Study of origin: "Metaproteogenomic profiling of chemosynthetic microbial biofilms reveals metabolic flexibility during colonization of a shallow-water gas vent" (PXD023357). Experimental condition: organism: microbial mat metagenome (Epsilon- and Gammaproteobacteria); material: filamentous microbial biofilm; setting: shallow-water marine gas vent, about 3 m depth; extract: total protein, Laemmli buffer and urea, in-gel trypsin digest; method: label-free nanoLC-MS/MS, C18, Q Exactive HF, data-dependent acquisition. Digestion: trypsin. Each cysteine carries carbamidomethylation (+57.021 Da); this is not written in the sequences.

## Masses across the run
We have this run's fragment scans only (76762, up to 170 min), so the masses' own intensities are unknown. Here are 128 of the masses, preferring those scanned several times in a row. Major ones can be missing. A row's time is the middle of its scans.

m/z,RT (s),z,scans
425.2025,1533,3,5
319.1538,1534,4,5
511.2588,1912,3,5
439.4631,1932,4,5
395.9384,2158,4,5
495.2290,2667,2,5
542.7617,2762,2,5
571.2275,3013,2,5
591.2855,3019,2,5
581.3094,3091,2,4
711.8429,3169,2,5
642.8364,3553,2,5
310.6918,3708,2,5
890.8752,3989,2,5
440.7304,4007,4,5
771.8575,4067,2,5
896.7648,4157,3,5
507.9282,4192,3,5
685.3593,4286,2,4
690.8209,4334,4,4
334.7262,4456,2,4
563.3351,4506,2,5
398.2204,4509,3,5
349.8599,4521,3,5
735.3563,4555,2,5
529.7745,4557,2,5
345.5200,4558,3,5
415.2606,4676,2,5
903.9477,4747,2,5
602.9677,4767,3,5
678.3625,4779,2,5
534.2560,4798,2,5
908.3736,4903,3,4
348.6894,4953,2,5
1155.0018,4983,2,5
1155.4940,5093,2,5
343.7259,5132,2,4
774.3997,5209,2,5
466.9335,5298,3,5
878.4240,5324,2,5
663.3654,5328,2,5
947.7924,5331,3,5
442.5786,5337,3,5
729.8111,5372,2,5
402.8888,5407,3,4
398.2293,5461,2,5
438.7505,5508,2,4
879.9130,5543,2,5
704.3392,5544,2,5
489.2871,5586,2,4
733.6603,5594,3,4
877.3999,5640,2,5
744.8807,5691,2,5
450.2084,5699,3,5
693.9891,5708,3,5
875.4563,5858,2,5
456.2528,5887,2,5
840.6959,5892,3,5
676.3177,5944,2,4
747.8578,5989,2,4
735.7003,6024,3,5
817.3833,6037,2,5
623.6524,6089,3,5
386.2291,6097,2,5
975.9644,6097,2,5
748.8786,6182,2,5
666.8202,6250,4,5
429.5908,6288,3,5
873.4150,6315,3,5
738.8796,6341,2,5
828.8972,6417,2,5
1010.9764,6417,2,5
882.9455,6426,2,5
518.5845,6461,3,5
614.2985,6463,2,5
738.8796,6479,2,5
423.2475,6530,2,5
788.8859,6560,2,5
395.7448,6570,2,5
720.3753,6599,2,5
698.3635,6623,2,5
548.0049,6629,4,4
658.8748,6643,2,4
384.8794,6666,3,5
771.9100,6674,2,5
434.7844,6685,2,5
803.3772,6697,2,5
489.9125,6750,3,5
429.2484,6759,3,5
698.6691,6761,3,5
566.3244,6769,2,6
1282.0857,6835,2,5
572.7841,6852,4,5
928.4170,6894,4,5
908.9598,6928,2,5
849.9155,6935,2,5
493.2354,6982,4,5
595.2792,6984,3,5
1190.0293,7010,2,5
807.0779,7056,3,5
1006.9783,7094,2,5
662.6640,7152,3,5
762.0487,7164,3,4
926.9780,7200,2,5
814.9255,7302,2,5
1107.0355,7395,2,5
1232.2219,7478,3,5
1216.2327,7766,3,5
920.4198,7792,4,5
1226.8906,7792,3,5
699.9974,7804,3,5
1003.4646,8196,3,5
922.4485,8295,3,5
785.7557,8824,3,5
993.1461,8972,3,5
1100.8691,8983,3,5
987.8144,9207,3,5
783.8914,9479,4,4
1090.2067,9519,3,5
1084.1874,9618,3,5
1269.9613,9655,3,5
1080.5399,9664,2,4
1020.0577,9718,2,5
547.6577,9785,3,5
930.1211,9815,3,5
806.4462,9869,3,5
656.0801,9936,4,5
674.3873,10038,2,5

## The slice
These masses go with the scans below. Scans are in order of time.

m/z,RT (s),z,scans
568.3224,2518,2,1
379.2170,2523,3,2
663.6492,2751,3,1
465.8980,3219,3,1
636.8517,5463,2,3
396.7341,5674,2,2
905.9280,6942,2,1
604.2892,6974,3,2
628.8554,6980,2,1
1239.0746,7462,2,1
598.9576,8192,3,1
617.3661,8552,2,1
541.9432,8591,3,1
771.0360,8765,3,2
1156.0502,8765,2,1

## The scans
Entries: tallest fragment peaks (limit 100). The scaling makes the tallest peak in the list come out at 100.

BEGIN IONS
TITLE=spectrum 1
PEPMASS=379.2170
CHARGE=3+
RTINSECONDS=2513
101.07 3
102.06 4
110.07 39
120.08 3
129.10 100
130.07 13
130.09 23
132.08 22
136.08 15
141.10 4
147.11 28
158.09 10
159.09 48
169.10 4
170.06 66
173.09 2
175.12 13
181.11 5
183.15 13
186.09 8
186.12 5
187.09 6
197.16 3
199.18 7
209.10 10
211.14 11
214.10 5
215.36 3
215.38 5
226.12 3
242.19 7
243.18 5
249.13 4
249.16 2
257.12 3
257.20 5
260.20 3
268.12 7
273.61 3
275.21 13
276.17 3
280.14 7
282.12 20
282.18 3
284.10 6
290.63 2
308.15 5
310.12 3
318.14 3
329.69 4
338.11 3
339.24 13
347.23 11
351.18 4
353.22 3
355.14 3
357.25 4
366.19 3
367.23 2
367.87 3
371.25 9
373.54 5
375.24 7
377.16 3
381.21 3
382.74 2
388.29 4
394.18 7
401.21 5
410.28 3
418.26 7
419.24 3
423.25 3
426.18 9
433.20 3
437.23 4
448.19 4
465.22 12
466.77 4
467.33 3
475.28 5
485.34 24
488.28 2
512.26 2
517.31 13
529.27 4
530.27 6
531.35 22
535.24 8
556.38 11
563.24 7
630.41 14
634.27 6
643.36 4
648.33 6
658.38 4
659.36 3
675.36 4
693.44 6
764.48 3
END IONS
Sequence: WNAAHAPLKK
How sure: 99%
Competing matches: none in contention
Fragment ions:
  147.11 y1
  275.21 y2
  388.29 y3
  485.34 y4
  243.18 y4(2+)
  556.38 y5
  693.44 y6
  347.23 y6(2+)
  764.48 y7
  382.74 y7(2+)
  418.26 y8(2+)
  475.28 y9(2+)
  290.63 b5(2+)
  129.10 y1-H2O
  130.09 y1-NH3
  257.20 y2-H2O
  467.33 y4-H2O
  466.77 y9-NH3(2+)
  284.10 b2-NH3
  355.14 b3-NH3
  426.18 b4-NH3
  563.24 b5-NH3
  282.12 b5-NH3(2+)
  634.27 b6-NH3
  373.54 parent-NH3(3+)
  257.12 int(NAA)
  280.14 int(AAH)
  282.18 int(APL)
  339.24 int(PLK)
  351.18 int(AAHA)
  394.18 int(NAAH)
  410.28 int(APLK)
  419.24 int(HAPL)
  110.07 H immonium
  159.09 W immonium

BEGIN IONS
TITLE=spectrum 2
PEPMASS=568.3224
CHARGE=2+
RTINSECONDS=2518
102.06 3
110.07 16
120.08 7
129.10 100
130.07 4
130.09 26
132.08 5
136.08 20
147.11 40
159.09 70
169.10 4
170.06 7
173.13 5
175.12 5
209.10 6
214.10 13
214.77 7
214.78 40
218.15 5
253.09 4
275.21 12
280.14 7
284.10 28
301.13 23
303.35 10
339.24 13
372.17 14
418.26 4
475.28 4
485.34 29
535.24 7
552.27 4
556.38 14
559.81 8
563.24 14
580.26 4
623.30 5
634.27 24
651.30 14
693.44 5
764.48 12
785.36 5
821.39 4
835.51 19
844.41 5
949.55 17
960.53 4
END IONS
The same neutral mass as scan 1, at another charge and at about the same time. The peaks in common include scan 1's y1, y2, y4, y5, y6, y7, y8(2+) and y9(2+).
Sequence: WNAAHAPLKK
How sure: 99%
Competing matches: none in contention
Fragment ions:
  147.11 y1
  275.21 y2
  485.34 y4
  556.38 y5
  693.44 y6
  764.48 y7
  835.51 y8
  418.26 y8(2+)
  949.55 y9
  475.28 y9(2+)
  301.13 b2
  372.17 b3
  580.26 b5
  651.30 b6
  129.10 y1-H2O
  130.09 y1-NH3
  284.10 b2-NH3
  563.24 b5-NH3
  634.27 b6-NH3
  844.41 b8-NH3
  552.27 a5
  623.30 a6
  559.81 parent-NH3(2+)
  169.10 int(AP)
  209.10 int(AH)
  280.14 int(AAH)
  339.24 int(PLK)
  110.07 H immonium
  159.09 W immonium

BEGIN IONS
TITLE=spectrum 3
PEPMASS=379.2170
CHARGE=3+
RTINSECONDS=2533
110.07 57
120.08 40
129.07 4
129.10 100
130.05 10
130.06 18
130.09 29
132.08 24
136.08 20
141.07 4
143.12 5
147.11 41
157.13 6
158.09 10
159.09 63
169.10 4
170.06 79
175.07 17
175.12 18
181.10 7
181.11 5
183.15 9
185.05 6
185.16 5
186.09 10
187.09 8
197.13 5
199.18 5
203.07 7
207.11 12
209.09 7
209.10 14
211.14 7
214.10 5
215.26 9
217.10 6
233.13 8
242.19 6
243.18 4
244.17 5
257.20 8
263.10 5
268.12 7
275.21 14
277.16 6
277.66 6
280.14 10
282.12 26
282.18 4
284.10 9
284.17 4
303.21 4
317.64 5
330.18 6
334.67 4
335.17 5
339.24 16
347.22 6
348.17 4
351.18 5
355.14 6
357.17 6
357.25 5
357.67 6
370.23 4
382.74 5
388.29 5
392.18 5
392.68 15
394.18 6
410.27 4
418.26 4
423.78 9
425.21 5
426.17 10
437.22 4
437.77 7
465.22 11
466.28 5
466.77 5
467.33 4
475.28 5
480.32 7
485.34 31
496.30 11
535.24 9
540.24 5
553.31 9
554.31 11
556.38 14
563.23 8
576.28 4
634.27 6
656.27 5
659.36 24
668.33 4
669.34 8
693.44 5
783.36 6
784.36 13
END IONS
The same precursor as scan 1 and at about the same time. Recurring here: that scan's y4, y4(2+), y5, y6, y6(2+), y7(2+), y8(2+) and y9(2+).
Sequence: WNAAHAPLKK
How sure: 99%
Competing matches: none in contention
Fragment ions:
  147.11 y1
  275.21 y2
  388.29 y3
  485.34 y4
  243.18 y4(2+)
  556.38 y5
  693.44 y6
  347.22 y6(2+)
  382.74 y7(2+)
  418.26 y8(2+)
  475.28 y9(2+)
  129.10 y1-H2O
  130.09 y1-NH3
  257.20 y2-H2O
  467.33 y4-H2O
  466.77 y9-NH3(2+)
  284.10 b2-NH3
  355.14 b3-NH3
  426.17 b4-NH3
  563.23 b5-NH3
  282.12 b5-NH3(2+)
  634.27 b6-NH3
  317.64 b6-NH3(2+)
  280.14 int(AAH)
  282.18 int(APL)
  339.24 int(PLK)
  351.18 int(AAHA)
  394.18 int(NAAH)
  410.27 int(APLK)
  110.07 H immonium
  159.09 W immonium
Probably mixed in: DSFDDSYRK, 3+, precursor 378.17. Ions: b2 203.07, y2 303.21, y3 466.28, y4 553.31, y5 668.33, y6 783.36

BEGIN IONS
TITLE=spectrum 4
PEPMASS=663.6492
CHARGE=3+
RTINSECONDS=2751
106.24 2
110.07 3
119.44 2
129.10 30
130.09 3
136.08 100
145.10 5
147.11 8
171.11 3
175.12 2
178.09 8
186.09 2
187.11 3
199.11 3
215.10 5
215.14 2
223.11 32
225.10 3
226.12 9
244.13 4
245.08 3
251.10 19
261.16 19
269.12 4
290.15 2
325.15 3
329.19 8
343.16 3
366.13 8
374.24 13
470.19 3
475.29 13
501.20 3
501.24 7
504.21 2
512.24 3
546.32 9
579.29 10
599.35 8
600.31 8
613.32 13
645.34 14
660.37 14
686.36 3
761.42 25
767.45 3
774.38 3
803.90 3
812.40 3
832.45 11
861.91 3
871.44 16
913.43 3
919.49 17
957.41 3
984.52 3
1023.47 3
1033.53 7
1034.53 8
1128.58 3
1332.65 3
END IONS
Sequence: YSDYKNNSNAATNATLNK
How sure: 99%
Competing matches: none in contention
Fragment ions:
  147.11 y1
  261.16 y2
  374.24 y3
  475.29 y4
  546.32 y5
  660.37 y6
  761.42 y7
  832.45 y8
  1332.65 y13
  812.40 y15(2+)
  913.43 y17(2+)
  251.10 b2
  366.13 b3
  129.10 y1-H2O
  130.09 y1-NH3
  244.13 y2-NH3
  803.90 y15-NH3(2+)
  223.11 a2
  186.09 int(NA)
  215.14 int(TL)
  136.08 Y immonium

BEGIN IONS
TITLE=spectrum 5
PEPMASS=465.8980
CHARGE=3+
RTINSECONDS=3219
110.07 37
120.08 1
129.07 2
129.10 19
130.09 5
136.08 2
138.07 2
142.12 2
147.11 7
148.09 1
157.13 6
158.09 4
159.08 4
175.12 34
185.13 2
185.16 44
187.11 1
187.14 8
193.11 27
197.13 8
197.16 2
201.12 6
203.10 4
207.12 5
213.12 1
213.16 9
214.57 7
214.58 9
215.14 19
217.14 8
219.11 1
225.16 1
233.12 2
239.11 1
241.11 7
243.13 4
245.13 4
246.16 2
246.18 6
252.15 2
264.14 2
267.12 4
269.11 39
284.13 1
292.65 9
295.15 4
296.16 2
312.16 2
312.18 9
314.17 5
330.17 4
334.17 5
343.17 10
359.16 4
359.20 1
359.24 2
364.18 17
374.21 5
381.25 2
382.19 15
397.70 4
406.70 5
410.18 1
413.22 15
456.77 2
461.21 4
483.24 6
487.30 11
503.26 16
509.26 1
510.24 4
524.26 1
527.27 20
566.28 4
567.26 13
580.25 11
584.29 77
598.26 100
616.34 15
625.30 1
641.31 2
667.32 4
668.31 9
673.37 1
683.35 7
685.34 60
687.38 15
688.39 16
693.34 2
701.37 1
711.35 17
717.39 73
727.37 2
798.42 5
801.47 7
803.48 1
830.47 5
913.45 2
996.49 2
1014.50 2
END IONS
Sequence: HMLTDITGNTHR
How sure: 99%
Competing matches: none in contention
Fragment ions:
  175.12 y1
  312.18 y2
  413.22 y3
  207.12 y3(2+)
  527.27 y4
  264.14 y4(2+)
  584.29 y5
  292.65 y5(2+)
  685.34 y6
  343.17 y6(2+)
  798.42 y7
  913.45 y8
  1014.50 y9
  269.11 b2
  382.19 b3
  483.24 b4
  598.26 b5
  711.35 b6
  406.70 b7(2+)
  158.09 y1-NH3
  295.15 y2-NH3
  509.26 y4-H2O
  510.24 y4-NH3
  566.28 y5-H2O
  567.26 y5-NH3
  284.13 y5-NH3(2+)
  667.32 y6-H2O
  668.31 y6-NH3
  334.17 y6-H2O(2+)
  996.49 y9-H2O
  364.18 b3-H2O
  233.12 b4-H2O(2+)
  580.25 b5-H2O
  693.34 b6-H2O
  397.70 b7-H2O(2+)
  241.11 a2
  683.35 a6
  159.08 int(TG)
  187.14 int(LT-CO)
  197.13 int(LT-H2O)
  215.14 int(LT)
  217.14 int(ML-CO)
  239.11 int(TH)
  245.13 int(ML)
  312.16 int(LTD-H2O)
  330.17 int(LTD)
  410.18 int(GNTH)
  461.21 int(MLTD)
  110.07 H immonium

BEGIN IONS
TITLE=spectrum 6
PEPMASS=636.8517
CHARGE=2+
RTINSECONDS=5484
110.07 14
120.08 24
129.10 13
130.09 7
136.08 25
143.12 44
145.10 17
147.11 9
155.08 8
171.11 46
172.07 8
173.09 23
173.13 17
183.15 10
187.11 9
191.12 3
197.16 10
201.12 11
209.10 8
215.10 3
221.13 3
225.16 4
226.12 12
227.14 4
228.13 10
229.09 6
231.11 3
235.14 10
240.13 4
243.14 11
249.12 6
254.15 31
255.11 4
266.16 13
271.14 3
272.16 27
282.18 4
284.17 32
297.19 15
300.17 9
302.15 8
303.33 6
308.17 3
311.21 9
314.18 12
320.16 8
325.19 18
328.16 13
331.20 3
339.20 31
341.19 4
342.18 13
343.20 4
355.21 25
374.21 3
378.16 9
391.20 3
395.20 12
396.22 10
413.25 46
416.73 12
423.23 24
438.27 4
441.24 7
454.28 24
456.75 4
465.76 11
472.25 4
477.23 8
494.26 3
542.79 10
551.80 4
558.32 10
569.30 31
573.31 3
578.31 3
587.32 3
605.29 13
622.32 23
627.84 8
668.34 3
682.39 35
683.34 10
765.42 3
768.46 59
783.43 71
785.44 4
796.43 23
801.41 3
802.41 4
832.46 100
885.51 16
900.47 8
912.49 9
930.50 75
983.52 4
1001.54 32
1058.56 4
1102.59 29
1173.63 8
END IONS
Sequence: GLGGGVPIGAVM[+15.9949]TK
How sure: 99%
Competing matches: none in contention
Fragment ions:
  147.11 y1
  395.20 y3
  494.26 y4
  622.32 y6
  832.46 y8
  416.73 y8(2+)
  1102.59 y12
  551.80 y12(2+)
  171.11 b2
  228.13 b3
  342.18 b5
  441.24 b6
  129.10 y1-H2O
  130.09 y1-NH3
  331.20 y3-CH4SO
  477.23 y4-NH3
  558.32 y6-CH4SO
  605.29 y6-NH3
  768.46 y8-CH4SO
  542.79 y12-H2O(2+)
  423.23 b6-H2O
  143.12 a2
  314.18 a5
  413.25 a6
  627.84 parent-H2O(2+)
  172.07 int(GGG)
  254.15 int(GVP)
  271.14 int(GGGV)
  339.20 int(PIGA)
  438.27 int(PIGAV)

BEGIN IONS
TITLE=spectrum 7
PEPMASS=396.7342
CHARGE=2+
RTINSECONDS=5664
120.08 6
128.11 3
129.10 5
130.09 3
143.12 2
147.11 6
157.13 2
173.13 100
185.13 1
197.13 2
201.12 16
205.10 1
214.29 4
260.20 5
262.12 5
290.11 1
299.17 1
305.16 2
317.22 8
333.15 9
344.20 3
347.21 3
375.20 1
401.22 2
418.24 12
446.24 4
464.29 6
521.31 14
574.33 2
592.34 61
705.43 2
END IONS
Sequence: SLAGFGLK
How sure: 99%
Competing matches: none in contention
Fragment ions:
  147.11 y1
  260.20 y2
  317.22 y3
  464.29 y4
  521.31 y5
  592.34 y6
  705.43 y7
  201.12 b2
  129.10 y1-H2O
  130.09 y1-NH3
  173.13 a2
  157.13 int(LA-CO)
  185.13 int(LA)
  205.10 int(GF)
  262.12 int(GFG)
  333.15 int(AGFG)
  375.20 int(GFGL)
  120.08 F immonium

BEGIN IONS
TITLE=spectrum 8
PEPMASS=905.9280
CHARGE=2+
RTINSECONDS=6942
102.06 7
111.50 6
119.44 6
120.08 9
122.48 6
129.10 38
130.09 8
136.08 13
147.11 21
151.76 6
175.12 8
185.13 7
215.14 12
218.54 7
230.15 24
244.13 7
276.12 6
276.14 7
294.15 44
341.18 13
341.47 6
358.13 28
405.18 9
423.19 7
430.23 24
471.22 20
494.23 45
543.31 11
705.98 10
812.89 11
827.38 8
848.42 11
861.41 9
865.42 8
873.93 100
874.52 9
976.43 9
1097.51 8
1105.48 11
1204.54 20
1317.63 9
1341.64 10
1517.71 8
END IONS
Sequence: DAGNLDKFDEVIAEM[+15.9949]K
How sure: 99%
Competing matches: none in contention
Fragment ions:
  147.11 y1
  294.15 y2
  423.19 y3
  494.23 y4
  1097.51 y9
  812.89 y14(2+)
  848.42 y15(2+)
  358.13 b4
  471.22 b5
  861.41 b8
  976.43 b9
  1105.48 b10
  1204.54 b11
  1317.63 b12
  1517.71 b14
  129.10 y1-H2O
  130.09 y1-NH3
  230.15 y2-CH4SO
  276.14 y2-H2O
  405.18 y3-H2O
  430.23 y4-CH4SO
  543.31 y5-CH4SO
  873.93 parent-CH4SO(2+)
  185.13 int(IA)
  244.13 int(DK)
  102.06 E immonium
  120.08 F immonium

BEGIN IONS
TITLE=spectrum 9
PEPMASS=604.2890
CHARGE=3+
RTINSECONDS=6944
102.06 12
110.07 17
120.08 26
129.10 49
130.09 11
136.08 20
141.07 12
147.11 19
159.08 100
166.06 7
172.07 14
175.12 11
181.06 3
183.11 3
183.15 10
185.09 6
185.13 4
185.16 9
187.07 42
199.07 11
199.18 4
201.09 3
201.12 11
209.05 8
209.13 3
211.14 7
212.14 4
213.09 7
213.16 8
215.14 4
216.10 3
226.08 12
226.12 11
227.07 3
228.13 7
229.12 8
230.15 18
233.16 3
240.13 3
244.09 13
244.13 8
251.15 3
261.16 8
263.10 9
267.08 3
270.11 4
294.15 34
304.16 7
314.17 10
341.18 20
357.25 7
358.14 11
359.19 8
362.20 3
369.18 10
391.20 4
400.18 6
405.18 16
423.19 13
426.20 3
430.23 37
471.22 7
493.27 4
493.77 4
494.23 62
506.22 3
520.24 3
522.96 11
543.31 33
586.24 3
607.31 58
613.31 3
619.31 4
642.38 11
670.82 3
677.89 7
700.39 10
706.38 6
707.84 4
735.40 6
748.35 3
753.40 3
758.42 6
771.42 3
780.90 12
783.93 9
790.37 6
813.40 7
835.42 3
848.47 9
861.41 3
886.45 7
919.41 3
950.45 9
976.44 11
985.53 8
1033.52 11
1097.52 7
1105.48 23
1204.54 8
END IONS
The same neutral mass as scan 8, in a different charge state and at about the same time. The peaks in common include that scan's b9, b10, b11, y1, y2, y3, y4 and y9.
Sequence: DAGNLDKFDEVIAEM[+15.9949]K
How sure: 99%
Competing matches: none in contention
Fragment ions:
  147.11 y1
  294.15 y2
  423.19 y3
  494.23 y4
  607.31 y5
  304.16 y5(2+)
  706.38 y6
  835.42 y7
  950.45 y8
  1097.52 y9
  613.31 y10(2+)
  670.82 y11(2+)
  187.07 b2
  244.09 b3
  358.14 b4
  471.22 b5
  586.24 b6
  861.41 b8
  976.44 b9
  1105.48 b10
  1204.54 b11
  129.10 y1-H2O
  130.09 y1-NH3
  230.15 y2-CH4SO
  359.19 y3-CH4SO
  405.18 y3-H2O
  430.23 y4-CH4SO
  543.31 y5-CH4SO
  642.38 y6-CH4SO
  771.42 y7-CH4SO
  886.45 y8-CH4SO
  1033.52 y9-CH4SO
  226.08 b3-H2O
  159.08 a2
  216.10 a3
  172.07 int(GN)
  185.13 int(IA)
  185.16 int(VI-CO)
  201.09 int(AE)
  201.12 int(LD-CO)
  213.16 int(VI)
  228.13 int(NL)
  229.12 int(LD)
  244.13 int(DK)
  263.10 int(FD)
  314.17 int(IAE)
  391.20 int(DKF)
  400.18 int(GNLD)
  506.22 int(DKFD)
  520.24 int(KFDE)
  102.06 E immonium
  120.08 F immonium

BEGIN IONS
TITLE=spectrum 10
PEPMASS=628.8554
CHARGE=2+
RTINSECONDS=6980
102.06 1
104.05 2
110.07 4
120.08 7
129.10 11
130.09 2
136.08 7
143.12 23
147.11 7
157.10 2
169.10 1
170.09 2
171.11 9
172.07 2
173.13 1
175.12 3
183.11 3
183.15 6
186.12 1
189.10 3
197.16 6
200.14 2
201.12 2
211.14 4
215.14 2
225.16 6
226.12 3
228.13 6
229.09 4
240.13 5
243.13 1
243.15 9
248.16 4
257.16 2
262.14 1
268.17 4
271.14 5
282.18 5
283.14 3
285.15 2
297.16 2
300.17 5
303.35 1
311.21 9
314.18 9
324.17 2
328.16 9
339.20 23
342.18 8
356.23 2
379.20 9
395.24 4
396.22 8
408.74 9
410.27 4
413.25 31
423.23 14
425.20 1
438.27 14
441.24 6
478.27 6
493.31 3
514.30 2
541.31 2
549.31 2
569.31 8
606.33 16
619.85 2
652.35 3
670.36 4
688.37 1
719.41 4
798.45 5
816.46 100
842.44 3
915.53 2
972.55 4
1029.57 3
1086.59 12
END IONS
Relative to scan 6, the neutral mass is about 15.99 Da lighter. The peaks in common include that scan's b2, b3, b5, b6 and y1. Moved by the same mass, divided by the ion's charge: scan 6's y3 to 379.20, y4 to 478.27, y6 to 606.33, y8 to 816.46, y8(2+) to 408.74.
Sequence: GLGGGVPIGAVMTK
How sure: 99%
Competing matches: none in contention
Fragment ions:
  147.11 y1
  248.16 y2
  379.20 y3
  478.27 y4
  549.31 y5
  606.33 y6
  719.41 y7
  816.46 y8
  408.74 y8(2+)
  915.53 y9
  972.55 y10
  1029.57 y11
  1086.59 y12
  171.11 b2
  228.13 b3
  285.15 b4
  342.18 b5
  441.24 b6
  129.10 y1-H2O
  130.09 y1-NH3
  798.45 y8-H2O
  324.17 b5-H2O
  423.23 b6-H2O
  143.12 a2
  200.14 a3
  257.16 a4
  314.18 a5
  413.25 a6
  619.85 parent-H2O(2+)
  157.10 int(GV)
  172.07 int(GGG)
  183.15 int(PI-CO)
  211.14 int(PI)
  268.17 int(PIG)
  271.14 int(GGGV)
  339.20 int(PIGA)
  438.27 int(PIGAV)
  569.31 int(PIGAVM)
  104.05 M immonium

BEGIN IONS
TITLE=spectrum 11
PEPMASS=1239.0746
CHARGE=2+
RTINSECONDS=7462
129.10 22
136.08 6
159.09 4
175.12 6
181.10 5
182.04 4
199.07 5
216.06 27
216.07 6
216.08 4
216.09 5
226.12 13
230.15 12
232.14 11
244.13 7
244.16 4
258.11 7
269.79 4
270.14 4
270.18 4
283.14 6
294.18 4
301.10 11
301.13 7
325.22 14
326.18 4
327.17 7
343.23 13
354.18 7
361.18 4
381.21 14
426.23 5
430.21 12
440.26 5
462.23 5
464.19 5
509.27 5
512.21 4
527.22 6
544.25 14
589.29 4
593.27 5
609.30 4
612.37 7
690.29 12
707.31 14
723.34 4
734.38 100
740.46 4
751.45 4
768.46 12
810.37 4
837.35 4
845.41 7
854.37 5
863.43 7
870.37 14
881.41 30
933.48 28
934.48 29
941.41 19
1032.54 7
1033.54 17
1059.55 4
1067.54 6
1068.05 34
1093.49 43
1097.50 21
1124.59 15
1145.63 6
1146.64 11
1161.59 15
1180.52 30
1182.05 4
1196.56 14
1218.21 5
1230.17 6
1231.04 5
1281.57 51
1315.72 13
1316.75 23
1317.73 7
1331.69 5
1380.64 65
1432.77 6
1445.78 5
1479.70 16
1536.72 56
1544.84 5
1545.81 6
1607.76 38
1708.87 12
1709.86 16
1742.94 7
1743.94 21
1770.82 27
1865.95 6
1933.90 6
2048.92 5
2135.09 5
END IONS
Sequence: DKWNYYAGVVTSPDASNFTEGR
How sure: 99%
Competing matches: none in contention
Fragment ions:
  175.12 y1
  232.14 y2
  361.18 y3
  462.23 y4
  609.30 y5
  723.34 y6
  810.37 y7
  881.41 y8
  1093.49 y10
  1180.52 y11
  1281.57 y12
  1380.64 y13
  1479.70 y14
  1536.72 y15
  1607.76 y16
  1770.82 y17
  1933.90 y18
  244.13 b2
  430.21 b3
  544.25 b4
  707.31 b5
  870.37 b6
  941.41 b7
  1097.50 b9
  1196.56 b10
  226.12 b2-H2O
  527.22 b4-NH3
  690.29 b5-NH3
  301.13 int(WN)
  464.19 int(WNY)
  512.21 int(NYYA)
  136.08 Y immonium
  159.09 W immonium

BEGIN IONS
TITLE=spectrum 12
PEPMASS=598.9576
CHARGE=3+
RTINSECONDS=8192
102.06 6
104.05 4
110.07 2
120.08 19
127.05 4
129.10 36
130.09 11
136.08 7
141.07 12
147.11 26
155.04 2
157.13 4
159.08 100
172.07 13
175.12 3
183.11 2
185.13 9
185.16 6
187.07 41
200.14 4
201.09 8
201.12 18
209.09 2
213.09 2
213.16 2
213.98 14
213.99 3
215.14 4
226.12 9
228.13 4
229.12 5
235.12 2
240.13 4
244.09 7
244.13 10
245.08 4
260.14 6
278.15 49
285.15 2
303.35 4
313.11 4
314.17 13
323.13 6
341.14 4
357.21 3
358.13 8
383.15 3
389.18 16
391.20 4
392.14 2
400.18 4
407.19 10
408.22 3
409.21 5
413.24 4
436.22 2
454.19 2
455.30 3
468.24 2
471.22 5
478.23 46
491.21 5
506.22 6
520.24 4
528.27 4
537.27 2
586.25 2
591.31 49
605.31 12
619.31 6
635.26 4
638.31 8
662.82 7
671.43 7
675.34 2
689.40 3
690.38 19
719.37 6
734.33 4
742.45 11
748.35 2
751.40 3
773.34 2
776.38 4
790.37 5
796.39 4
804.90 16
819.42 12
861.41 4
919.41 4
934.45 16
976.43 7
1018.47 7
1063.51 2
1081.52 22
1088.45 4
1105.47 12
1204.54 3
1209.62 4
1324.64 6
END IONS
Relative to scan 8, this peptide measures about 15.99 Da lighter. Recurring here: scan 8's b4, b5, b8, b9, b10, b11 and y1. Moved by the same mass, divided by the ion's charge: that scan's y2 to 278.15, y3 to 407.19, y4 to 478.23, y9 to 1081.52, y14(2+) to 804.90.
Sequence: DAGNLDKFDEVIAEMK
How sure: 99%
Competing matches: none in contention
Fragment ions:
  147.11 y1
  278.15 y2
  407.19 y3
  478.23 y4
  591.31 y5
  690.38 y6
  819.42 y7
  934.45 y8
  1081.52 y9
  1209.62 y10
  605.31 y10(2+)
  1324.64 y11
  662.82 y11(2+)
  719.37 y12(2+)
  776.38 y13(2+)
  804.90 y14(2+)
  187.07 b2
  244.09 b3
  358.13 b4
  471.22 b5
  586.25 b6
  861.41 b8
  976.43 b9
  1105.47 b10
  1204.54 b11
  129.10 y1-H2O
  130.09 y1-NH3
  260.14 y2-H2O
  389.18 y3-H2O
  1063.51 y9-H2O
  796.39 y14-NH3(2+)
  454.19 b5-NH3
  1088.45 b10-NH3
  159.08 a2
  157.13 int(IA-CO)
  172.07 int(GN)
  185.13 int(IA)
  185.16 int(VI-CO)
  200.14 int(NL-CO)
  201.09 int(AE)
  201.12 int(LD-CO)
  213.16 int(VI)
  228.13 int(NL)
  229.12 int(LD)
  244.13 int(DK)
  245.08 int(DE)
  285.15 int(GNL)
  314.17 int(IAE)
  357.21 int(LDK)
  391.20 int(DKF)
  392.14 int(FDE)
  400.18 int(GNLD)
  413.24 int(EVIA)
  491.21 int(FDEV)
  506.22 int(DKFD)
  520.24 int(KFDE)
  102.06 E immonium
  104.05 M immonium
  120.08 F immonium

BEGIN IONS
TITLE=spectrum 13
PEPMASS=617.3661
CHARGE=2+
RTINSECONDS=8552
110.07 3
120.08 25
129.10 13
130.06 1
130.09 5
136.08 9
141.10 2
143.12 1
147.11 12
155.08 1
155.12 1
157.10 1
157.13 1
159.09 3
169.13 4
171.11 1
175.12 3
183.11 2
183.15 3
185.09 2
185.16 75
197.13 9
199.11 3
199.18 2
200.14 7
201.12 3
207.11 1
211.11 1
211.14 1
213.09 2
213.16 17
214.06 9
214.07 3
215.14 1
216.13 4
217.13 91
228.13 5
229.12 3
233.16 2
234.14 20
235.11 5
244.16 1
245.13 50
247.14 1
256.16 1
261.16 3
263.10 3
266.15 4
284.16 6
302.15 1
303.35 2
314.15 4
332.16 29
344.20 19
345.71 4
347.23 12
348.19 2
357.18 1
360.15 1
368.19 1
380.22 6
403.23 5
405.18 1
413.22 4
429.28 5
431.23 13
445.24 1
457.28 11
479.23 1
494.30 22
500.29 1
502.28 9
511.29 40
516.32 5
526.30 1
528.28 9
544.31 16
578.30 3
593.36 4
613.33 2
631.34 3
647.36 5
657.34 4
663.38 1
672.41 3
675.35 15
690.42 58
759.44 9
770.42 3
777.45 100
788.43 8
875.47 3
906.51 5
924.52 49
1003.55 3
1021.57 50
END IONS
Sequence: VIPFSPVFLSK
How sure: 99%
Competing matches: none in contention
Fragment ions:
  147.11 y1
  234.14 y2
  347.23 y3
  494.30 y4
  593.36 y5
  690.42 y6
  345.71 y6(2+)
  777.45 y7
  924.52 y8
  1021.57 y9
  511.29 y9(2+)
  213.16 b2
  457.28 b4
  544.31 b5
  129.10 y1-H2O
  130.09 y1-NH3
  216.13 y2-H2O
  672.41 y6-H2O
  759.44 y7-H2O
  380.22 y7-H2O(2+)
  906.51 y8-H2O
  1003.55 y9-H2O
  502.28 y9-H2O(2+)
  526.30 b5-H2O
  185.16 a2
  429.28 a4
  516.32 a5
  157.10 int(SP-CO)
  169.13 int(PV-CO)
  183.11 int(LS-H2O)
  183.15 int(IP-CO)
  185.09 int(SP)
  197.13 int(PV)
  201.12 int(LS)
  207.11 int(FS-CO)
  211.14 int(IP)
  217.13 int(PF-CO)
  233.16 int(FL-CO)
  235.11 int(FS)
  245.13 int(PF)
  247.14 int(VF)
  261.16 int(FL)
  266.15 int(SPV-H2O)
  284.16 int(SPV)
  314.15 int(PFS-H2O)
  332.16 int(PFS)
  344.20 int(PVF)
  348.19 int(FLS)
  431.23 int(FSPV)
  445.24 int(IPFS)
  528.28 int(PFSPV)
  675.35 int(PFSPVF)
  120.08 F immonium

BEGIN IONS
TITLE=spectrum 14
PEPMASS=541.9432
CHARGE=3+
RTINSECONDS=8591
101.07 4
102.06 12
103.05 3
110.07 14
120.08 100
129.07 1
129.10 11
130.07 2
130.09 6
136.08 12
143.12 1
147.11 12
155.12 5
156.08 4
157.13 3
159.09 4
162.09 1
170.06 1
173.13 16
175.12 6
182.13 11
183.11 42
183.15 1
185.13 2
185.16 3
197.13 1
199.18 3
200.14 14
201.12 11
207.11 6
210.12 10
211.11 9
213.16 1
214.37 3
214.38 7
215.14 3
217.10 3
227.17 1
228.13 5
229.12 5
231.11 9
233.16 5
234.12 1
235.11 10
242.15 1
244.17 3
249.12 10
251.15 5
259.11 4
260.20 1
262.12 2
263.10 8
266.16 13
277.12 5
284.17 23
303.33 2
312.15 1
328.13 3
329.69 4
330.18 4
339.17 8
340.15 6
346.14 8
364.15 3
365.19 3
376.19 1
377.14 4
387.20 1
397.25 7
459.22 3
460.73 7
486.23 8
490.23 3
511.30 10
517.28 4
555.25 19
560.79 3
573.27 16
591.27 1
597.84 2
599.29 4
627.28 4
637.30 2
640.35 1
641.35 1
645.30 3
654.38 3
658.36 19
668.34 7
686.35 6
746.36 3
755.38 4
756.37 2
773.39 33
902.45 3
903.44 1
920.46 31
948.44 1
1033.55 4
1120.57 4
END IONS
Sequence: QVEFSLFDFNLHK
How sure: 99%
Competing matches: none in contention
Fragment ions:
  147.11 y1
  284.17 y2
  397.25 y3
  511.30 y4
  658.36 y5
  329.69 y5(2+)
  773.39 y6
  387.20 y6(2+)
  920.46 y7
  460.73 y7(2+)
  1033.55 y8
  517.28 y8(2+)
  1120.57 y9
  560.79 y9(2+)
  228.13 b2
  591.27 b5
  129.10 y1-H2O
  130.09 y1-NH3
  266.16 y2-H2O
  755.38 y6-H2O
  756.37 y6-NH3
  902.45 y7-H2O
  903.44 y7-NH3
  210.12 b2-H2O
  211.11 b2-NH3
  339.17 b3-H2O
  340.15 b3-NH3
  486.23 b4-H2O
  573.27 b5-H2O
  686.35 b6-H2O
  948.44 b8-H2O
  101.07 a1
  200.14 a2
  173.13 int(SL-CO)
  183.11 int(SL-H2O)
  201.12 int(SL)
  207.11 int(FS-CO)
  217.10 int(FS-H2O)
  229.12 int(VE)
  234.12 int(FN-CO)
  235.11 int(FS)
  249.12 int(EF-CO)
  251.15 int(LH)
  259.11 int(EF-H2O)
  262.12 int(FN)
  263.10 int(FD)
  277.12 int(EF)
  346.14 int(EFS-H2O)
  364.15 int(EFS)
  365.19 int(NLH)
  376.19 int(VEF)
  377.14 int(DFN)
  490.23 int(DFNL)
  102.06 E immonium
  110.07 H immonium
  120.08 F immonium

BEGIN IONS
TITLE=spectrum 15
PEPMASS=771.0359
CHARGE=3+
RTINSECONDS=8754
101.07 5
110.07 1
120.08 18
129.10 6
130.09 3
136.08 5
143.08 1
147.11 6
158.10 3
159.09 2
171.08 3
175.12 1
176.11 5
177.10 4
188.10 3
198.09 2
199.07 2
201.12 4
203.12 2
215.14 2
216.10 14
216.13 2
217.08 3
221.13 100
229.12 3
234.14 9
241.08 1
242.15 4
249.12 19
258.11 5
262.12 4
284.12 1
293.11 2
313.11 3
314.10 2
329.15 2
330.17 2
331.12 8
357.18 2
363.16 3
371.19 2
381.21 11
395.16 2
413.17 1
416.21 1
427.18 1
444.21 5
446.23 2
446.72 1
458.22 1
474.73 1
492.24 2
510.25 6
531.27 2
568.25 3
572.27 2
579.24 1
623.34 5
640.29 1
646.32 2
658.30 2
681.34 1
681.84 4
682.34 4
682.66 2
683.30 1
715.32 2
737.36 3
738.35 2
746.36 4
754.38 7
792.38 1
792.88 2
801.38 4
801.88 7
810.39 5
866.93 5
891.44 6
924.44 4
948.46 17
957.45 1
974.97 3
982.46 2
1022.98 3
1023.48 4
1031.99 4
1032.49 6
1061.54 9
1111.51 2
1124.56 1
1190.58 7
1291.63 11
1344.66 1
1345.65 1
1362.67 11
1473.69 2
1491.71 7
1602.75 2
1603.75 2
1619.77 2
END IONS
Sequence: TFNTDLQEATELGHMLEFSK
How sure: 99%
Competing matches: none in contention
Fragment ions:
  147.11 y1
  234.14 y2
  381.21 y3
  510.25 y4
  623.34 y5
  754.38 y6
  891.44 y7
  446.23 y7(2+)
  948.46 y8
  474.73 y8(2+)
  1061.54 y9
  531.27 y9(2+)
  1190.58 y10
  1291.63 y11
  646.32 y11(2+)
  1362.67 y12
  681.84 y12(2+)
  1491.71 y13
  746.36 y13(2+)
  1619.77 y14
  810.39 y14(2+)
  866.93 y15(2+)
  924.44 y16(2+)
  974.97 y17(2+)
  1031.99 y18(2+)
  249.12 b2
  363.16 b3
  579.24 b5
  129.10 y1-H2O
  130.09 y1-NH3
  216.13 y2-H2O
  492.24 y4-H2O
  737.36 y6-NH3
  1344.66 y12-H2O
  1473.69 y13-H2O
  1602.75 y14-NH3
  801.38 y14-H2O(2+)
  801.88 y14-NH3(2+)
  1022.98 y18-H2O(2+)
  1023.48 y18-NH3(2+)
  221.13 a2
  188.10 int(NT-CO)
  198.09 int(NT-H2O)
  199.07 int(TD-H2O)
  201.12 int(DL-CO)
  216.10 int(NT)
  217.08 int(TD)
  229.12 int(DL)
  242.15 int(LQ)
  258.11 int(QE)
  262.12 int(FN)
  313.11 int(NTD-H2O)
  329.15 int(QEA)
  330.17 int(TDL)
  331.12 int(NTD)
  357.18 int(DLQ)
  371.19 int(LQE)
  444.21 int(NTDL)
  458.22 int(TDLQ)
  101.07 Q immonium
  110.07 H immonium
  120.08 F immonium
  682.34 y12(2+) M+1
  1032.49 y18(2+) M+1
  1603.75 y14-NH3 M+1

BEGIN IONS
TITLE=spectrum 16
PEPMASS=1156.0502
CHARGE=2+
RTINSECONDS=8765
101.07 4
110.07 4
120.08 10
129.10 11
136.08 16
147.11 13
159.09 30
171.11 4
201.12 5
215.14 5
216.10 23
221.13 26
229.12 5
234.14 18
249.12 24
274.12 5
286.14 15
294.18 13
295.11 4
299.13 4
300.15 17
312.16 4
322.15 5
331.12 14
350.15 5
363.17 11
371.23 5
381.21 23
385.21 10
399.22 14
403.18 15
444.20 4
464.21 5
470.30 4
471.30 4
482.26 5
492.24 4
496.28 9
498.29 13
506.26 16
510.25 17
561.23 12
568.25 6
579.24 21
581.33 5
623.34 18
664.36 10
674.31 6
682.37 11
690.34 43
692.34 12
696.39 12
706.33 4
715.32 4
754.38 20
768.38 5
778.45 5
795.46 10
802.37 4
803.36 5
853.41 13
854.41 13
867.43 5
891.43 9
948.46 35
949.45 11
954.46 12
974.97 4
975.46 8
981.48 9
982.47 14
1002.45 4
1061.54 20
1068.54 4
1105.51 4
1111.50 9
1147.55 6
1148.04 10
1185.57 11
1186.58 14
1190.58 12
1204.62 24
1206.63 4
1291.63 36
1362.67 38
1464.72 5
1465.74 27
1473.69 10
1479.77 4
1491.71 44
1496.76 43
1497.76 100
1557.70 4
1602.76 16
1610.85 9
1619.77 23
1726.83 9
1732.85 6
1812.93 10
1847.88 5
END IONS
Same neutral mass as scan 15, in a different charge state and at about the same time. Recurring here: that scan's y8, y9, y10, y11, y12, y13, y14 and y17(2+).
Sequence: TFNTDLQEATELGHMLEFSK
How sure: 99%
Competing matches: none in contention
Fragment ions:
  147.11 y1
  234.14 y2
  381.21 y3
  510.25 y4
  623.34 y5
  754.38 y6
  891.43 y7
  948.46 y8
  1061.54 y9
  1190.58 y10
  1291.63 y11
  1362.67 y12
  1491.71 y13
  1619.77 y14
  1732.85 y15
  1847.88 y16
  974.97 y17(2+)
  1105.51 y19(2+)
  249.12 b2
  363.17 b3
  464.21 b4
  579.24 b5
  1557.70 b14
  129.10 y1-H2O
  492.24 y4-H2O
  1473.69 y13-H2O
  1602.76 y14-NH3
  561.23 b5-H2O
  674.31 b6-H2O
  802.37 b7-H2O
  803.36 b7-NH3
  1002.45 b9-H2O
  221.13 a2
  1147.55 parent-NH3(2+)
  201.12 int(DL-CO)
  216.10 int(NT)
  229.12 int(DL)
  331.12 int(NTD)
  444.20 int(NTDL)
  101.07 Q immonium
  110.07 H immonium
  120.08 F immonium
  1148.04 parent-NH3(2+) M+1
Probably mixed in: LGEVVTTIPTIGFNVETVEYK, 2+, precursor 1155.12. Ions: b2 171.11, b3 300.15, b4 399.22, b5 498.29, y6 768.38, y10 1185.57, y13 1496.76

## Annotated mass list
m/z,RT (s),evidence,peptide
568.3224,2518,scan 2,WNAAHAPLKK
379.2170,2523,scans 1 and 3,WNAAHAPLKK
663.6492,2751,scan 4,YSDYKNNSNAATNATLNK
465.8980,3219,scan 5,HMLTDITGNTHR
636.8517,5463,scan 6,GLGGGVPIGAVM[+15.9949]TK
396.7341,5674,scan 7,SLAGFGLK
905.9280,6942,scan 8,DAGNLDKFDEVIAEM[+15.9949]K
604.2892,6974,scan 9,DAGNLDKFDEVIAEM[+15.9949]K
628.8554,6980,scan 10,GLGGGVPIGAVMTK
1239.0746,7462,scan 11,DKWNYYAGVVTSPDASNFTEGR
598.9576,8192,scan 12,DAGNLDKFDEVIAEMK
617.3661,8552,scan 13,VIPFSPVFLSK
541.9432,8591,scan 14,QVEFSLFDFNLHK
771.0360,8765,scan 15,TFNTDLQEATELGHMLEFSK
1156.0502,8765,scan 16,TFNTDLQEATELGHMLEFSK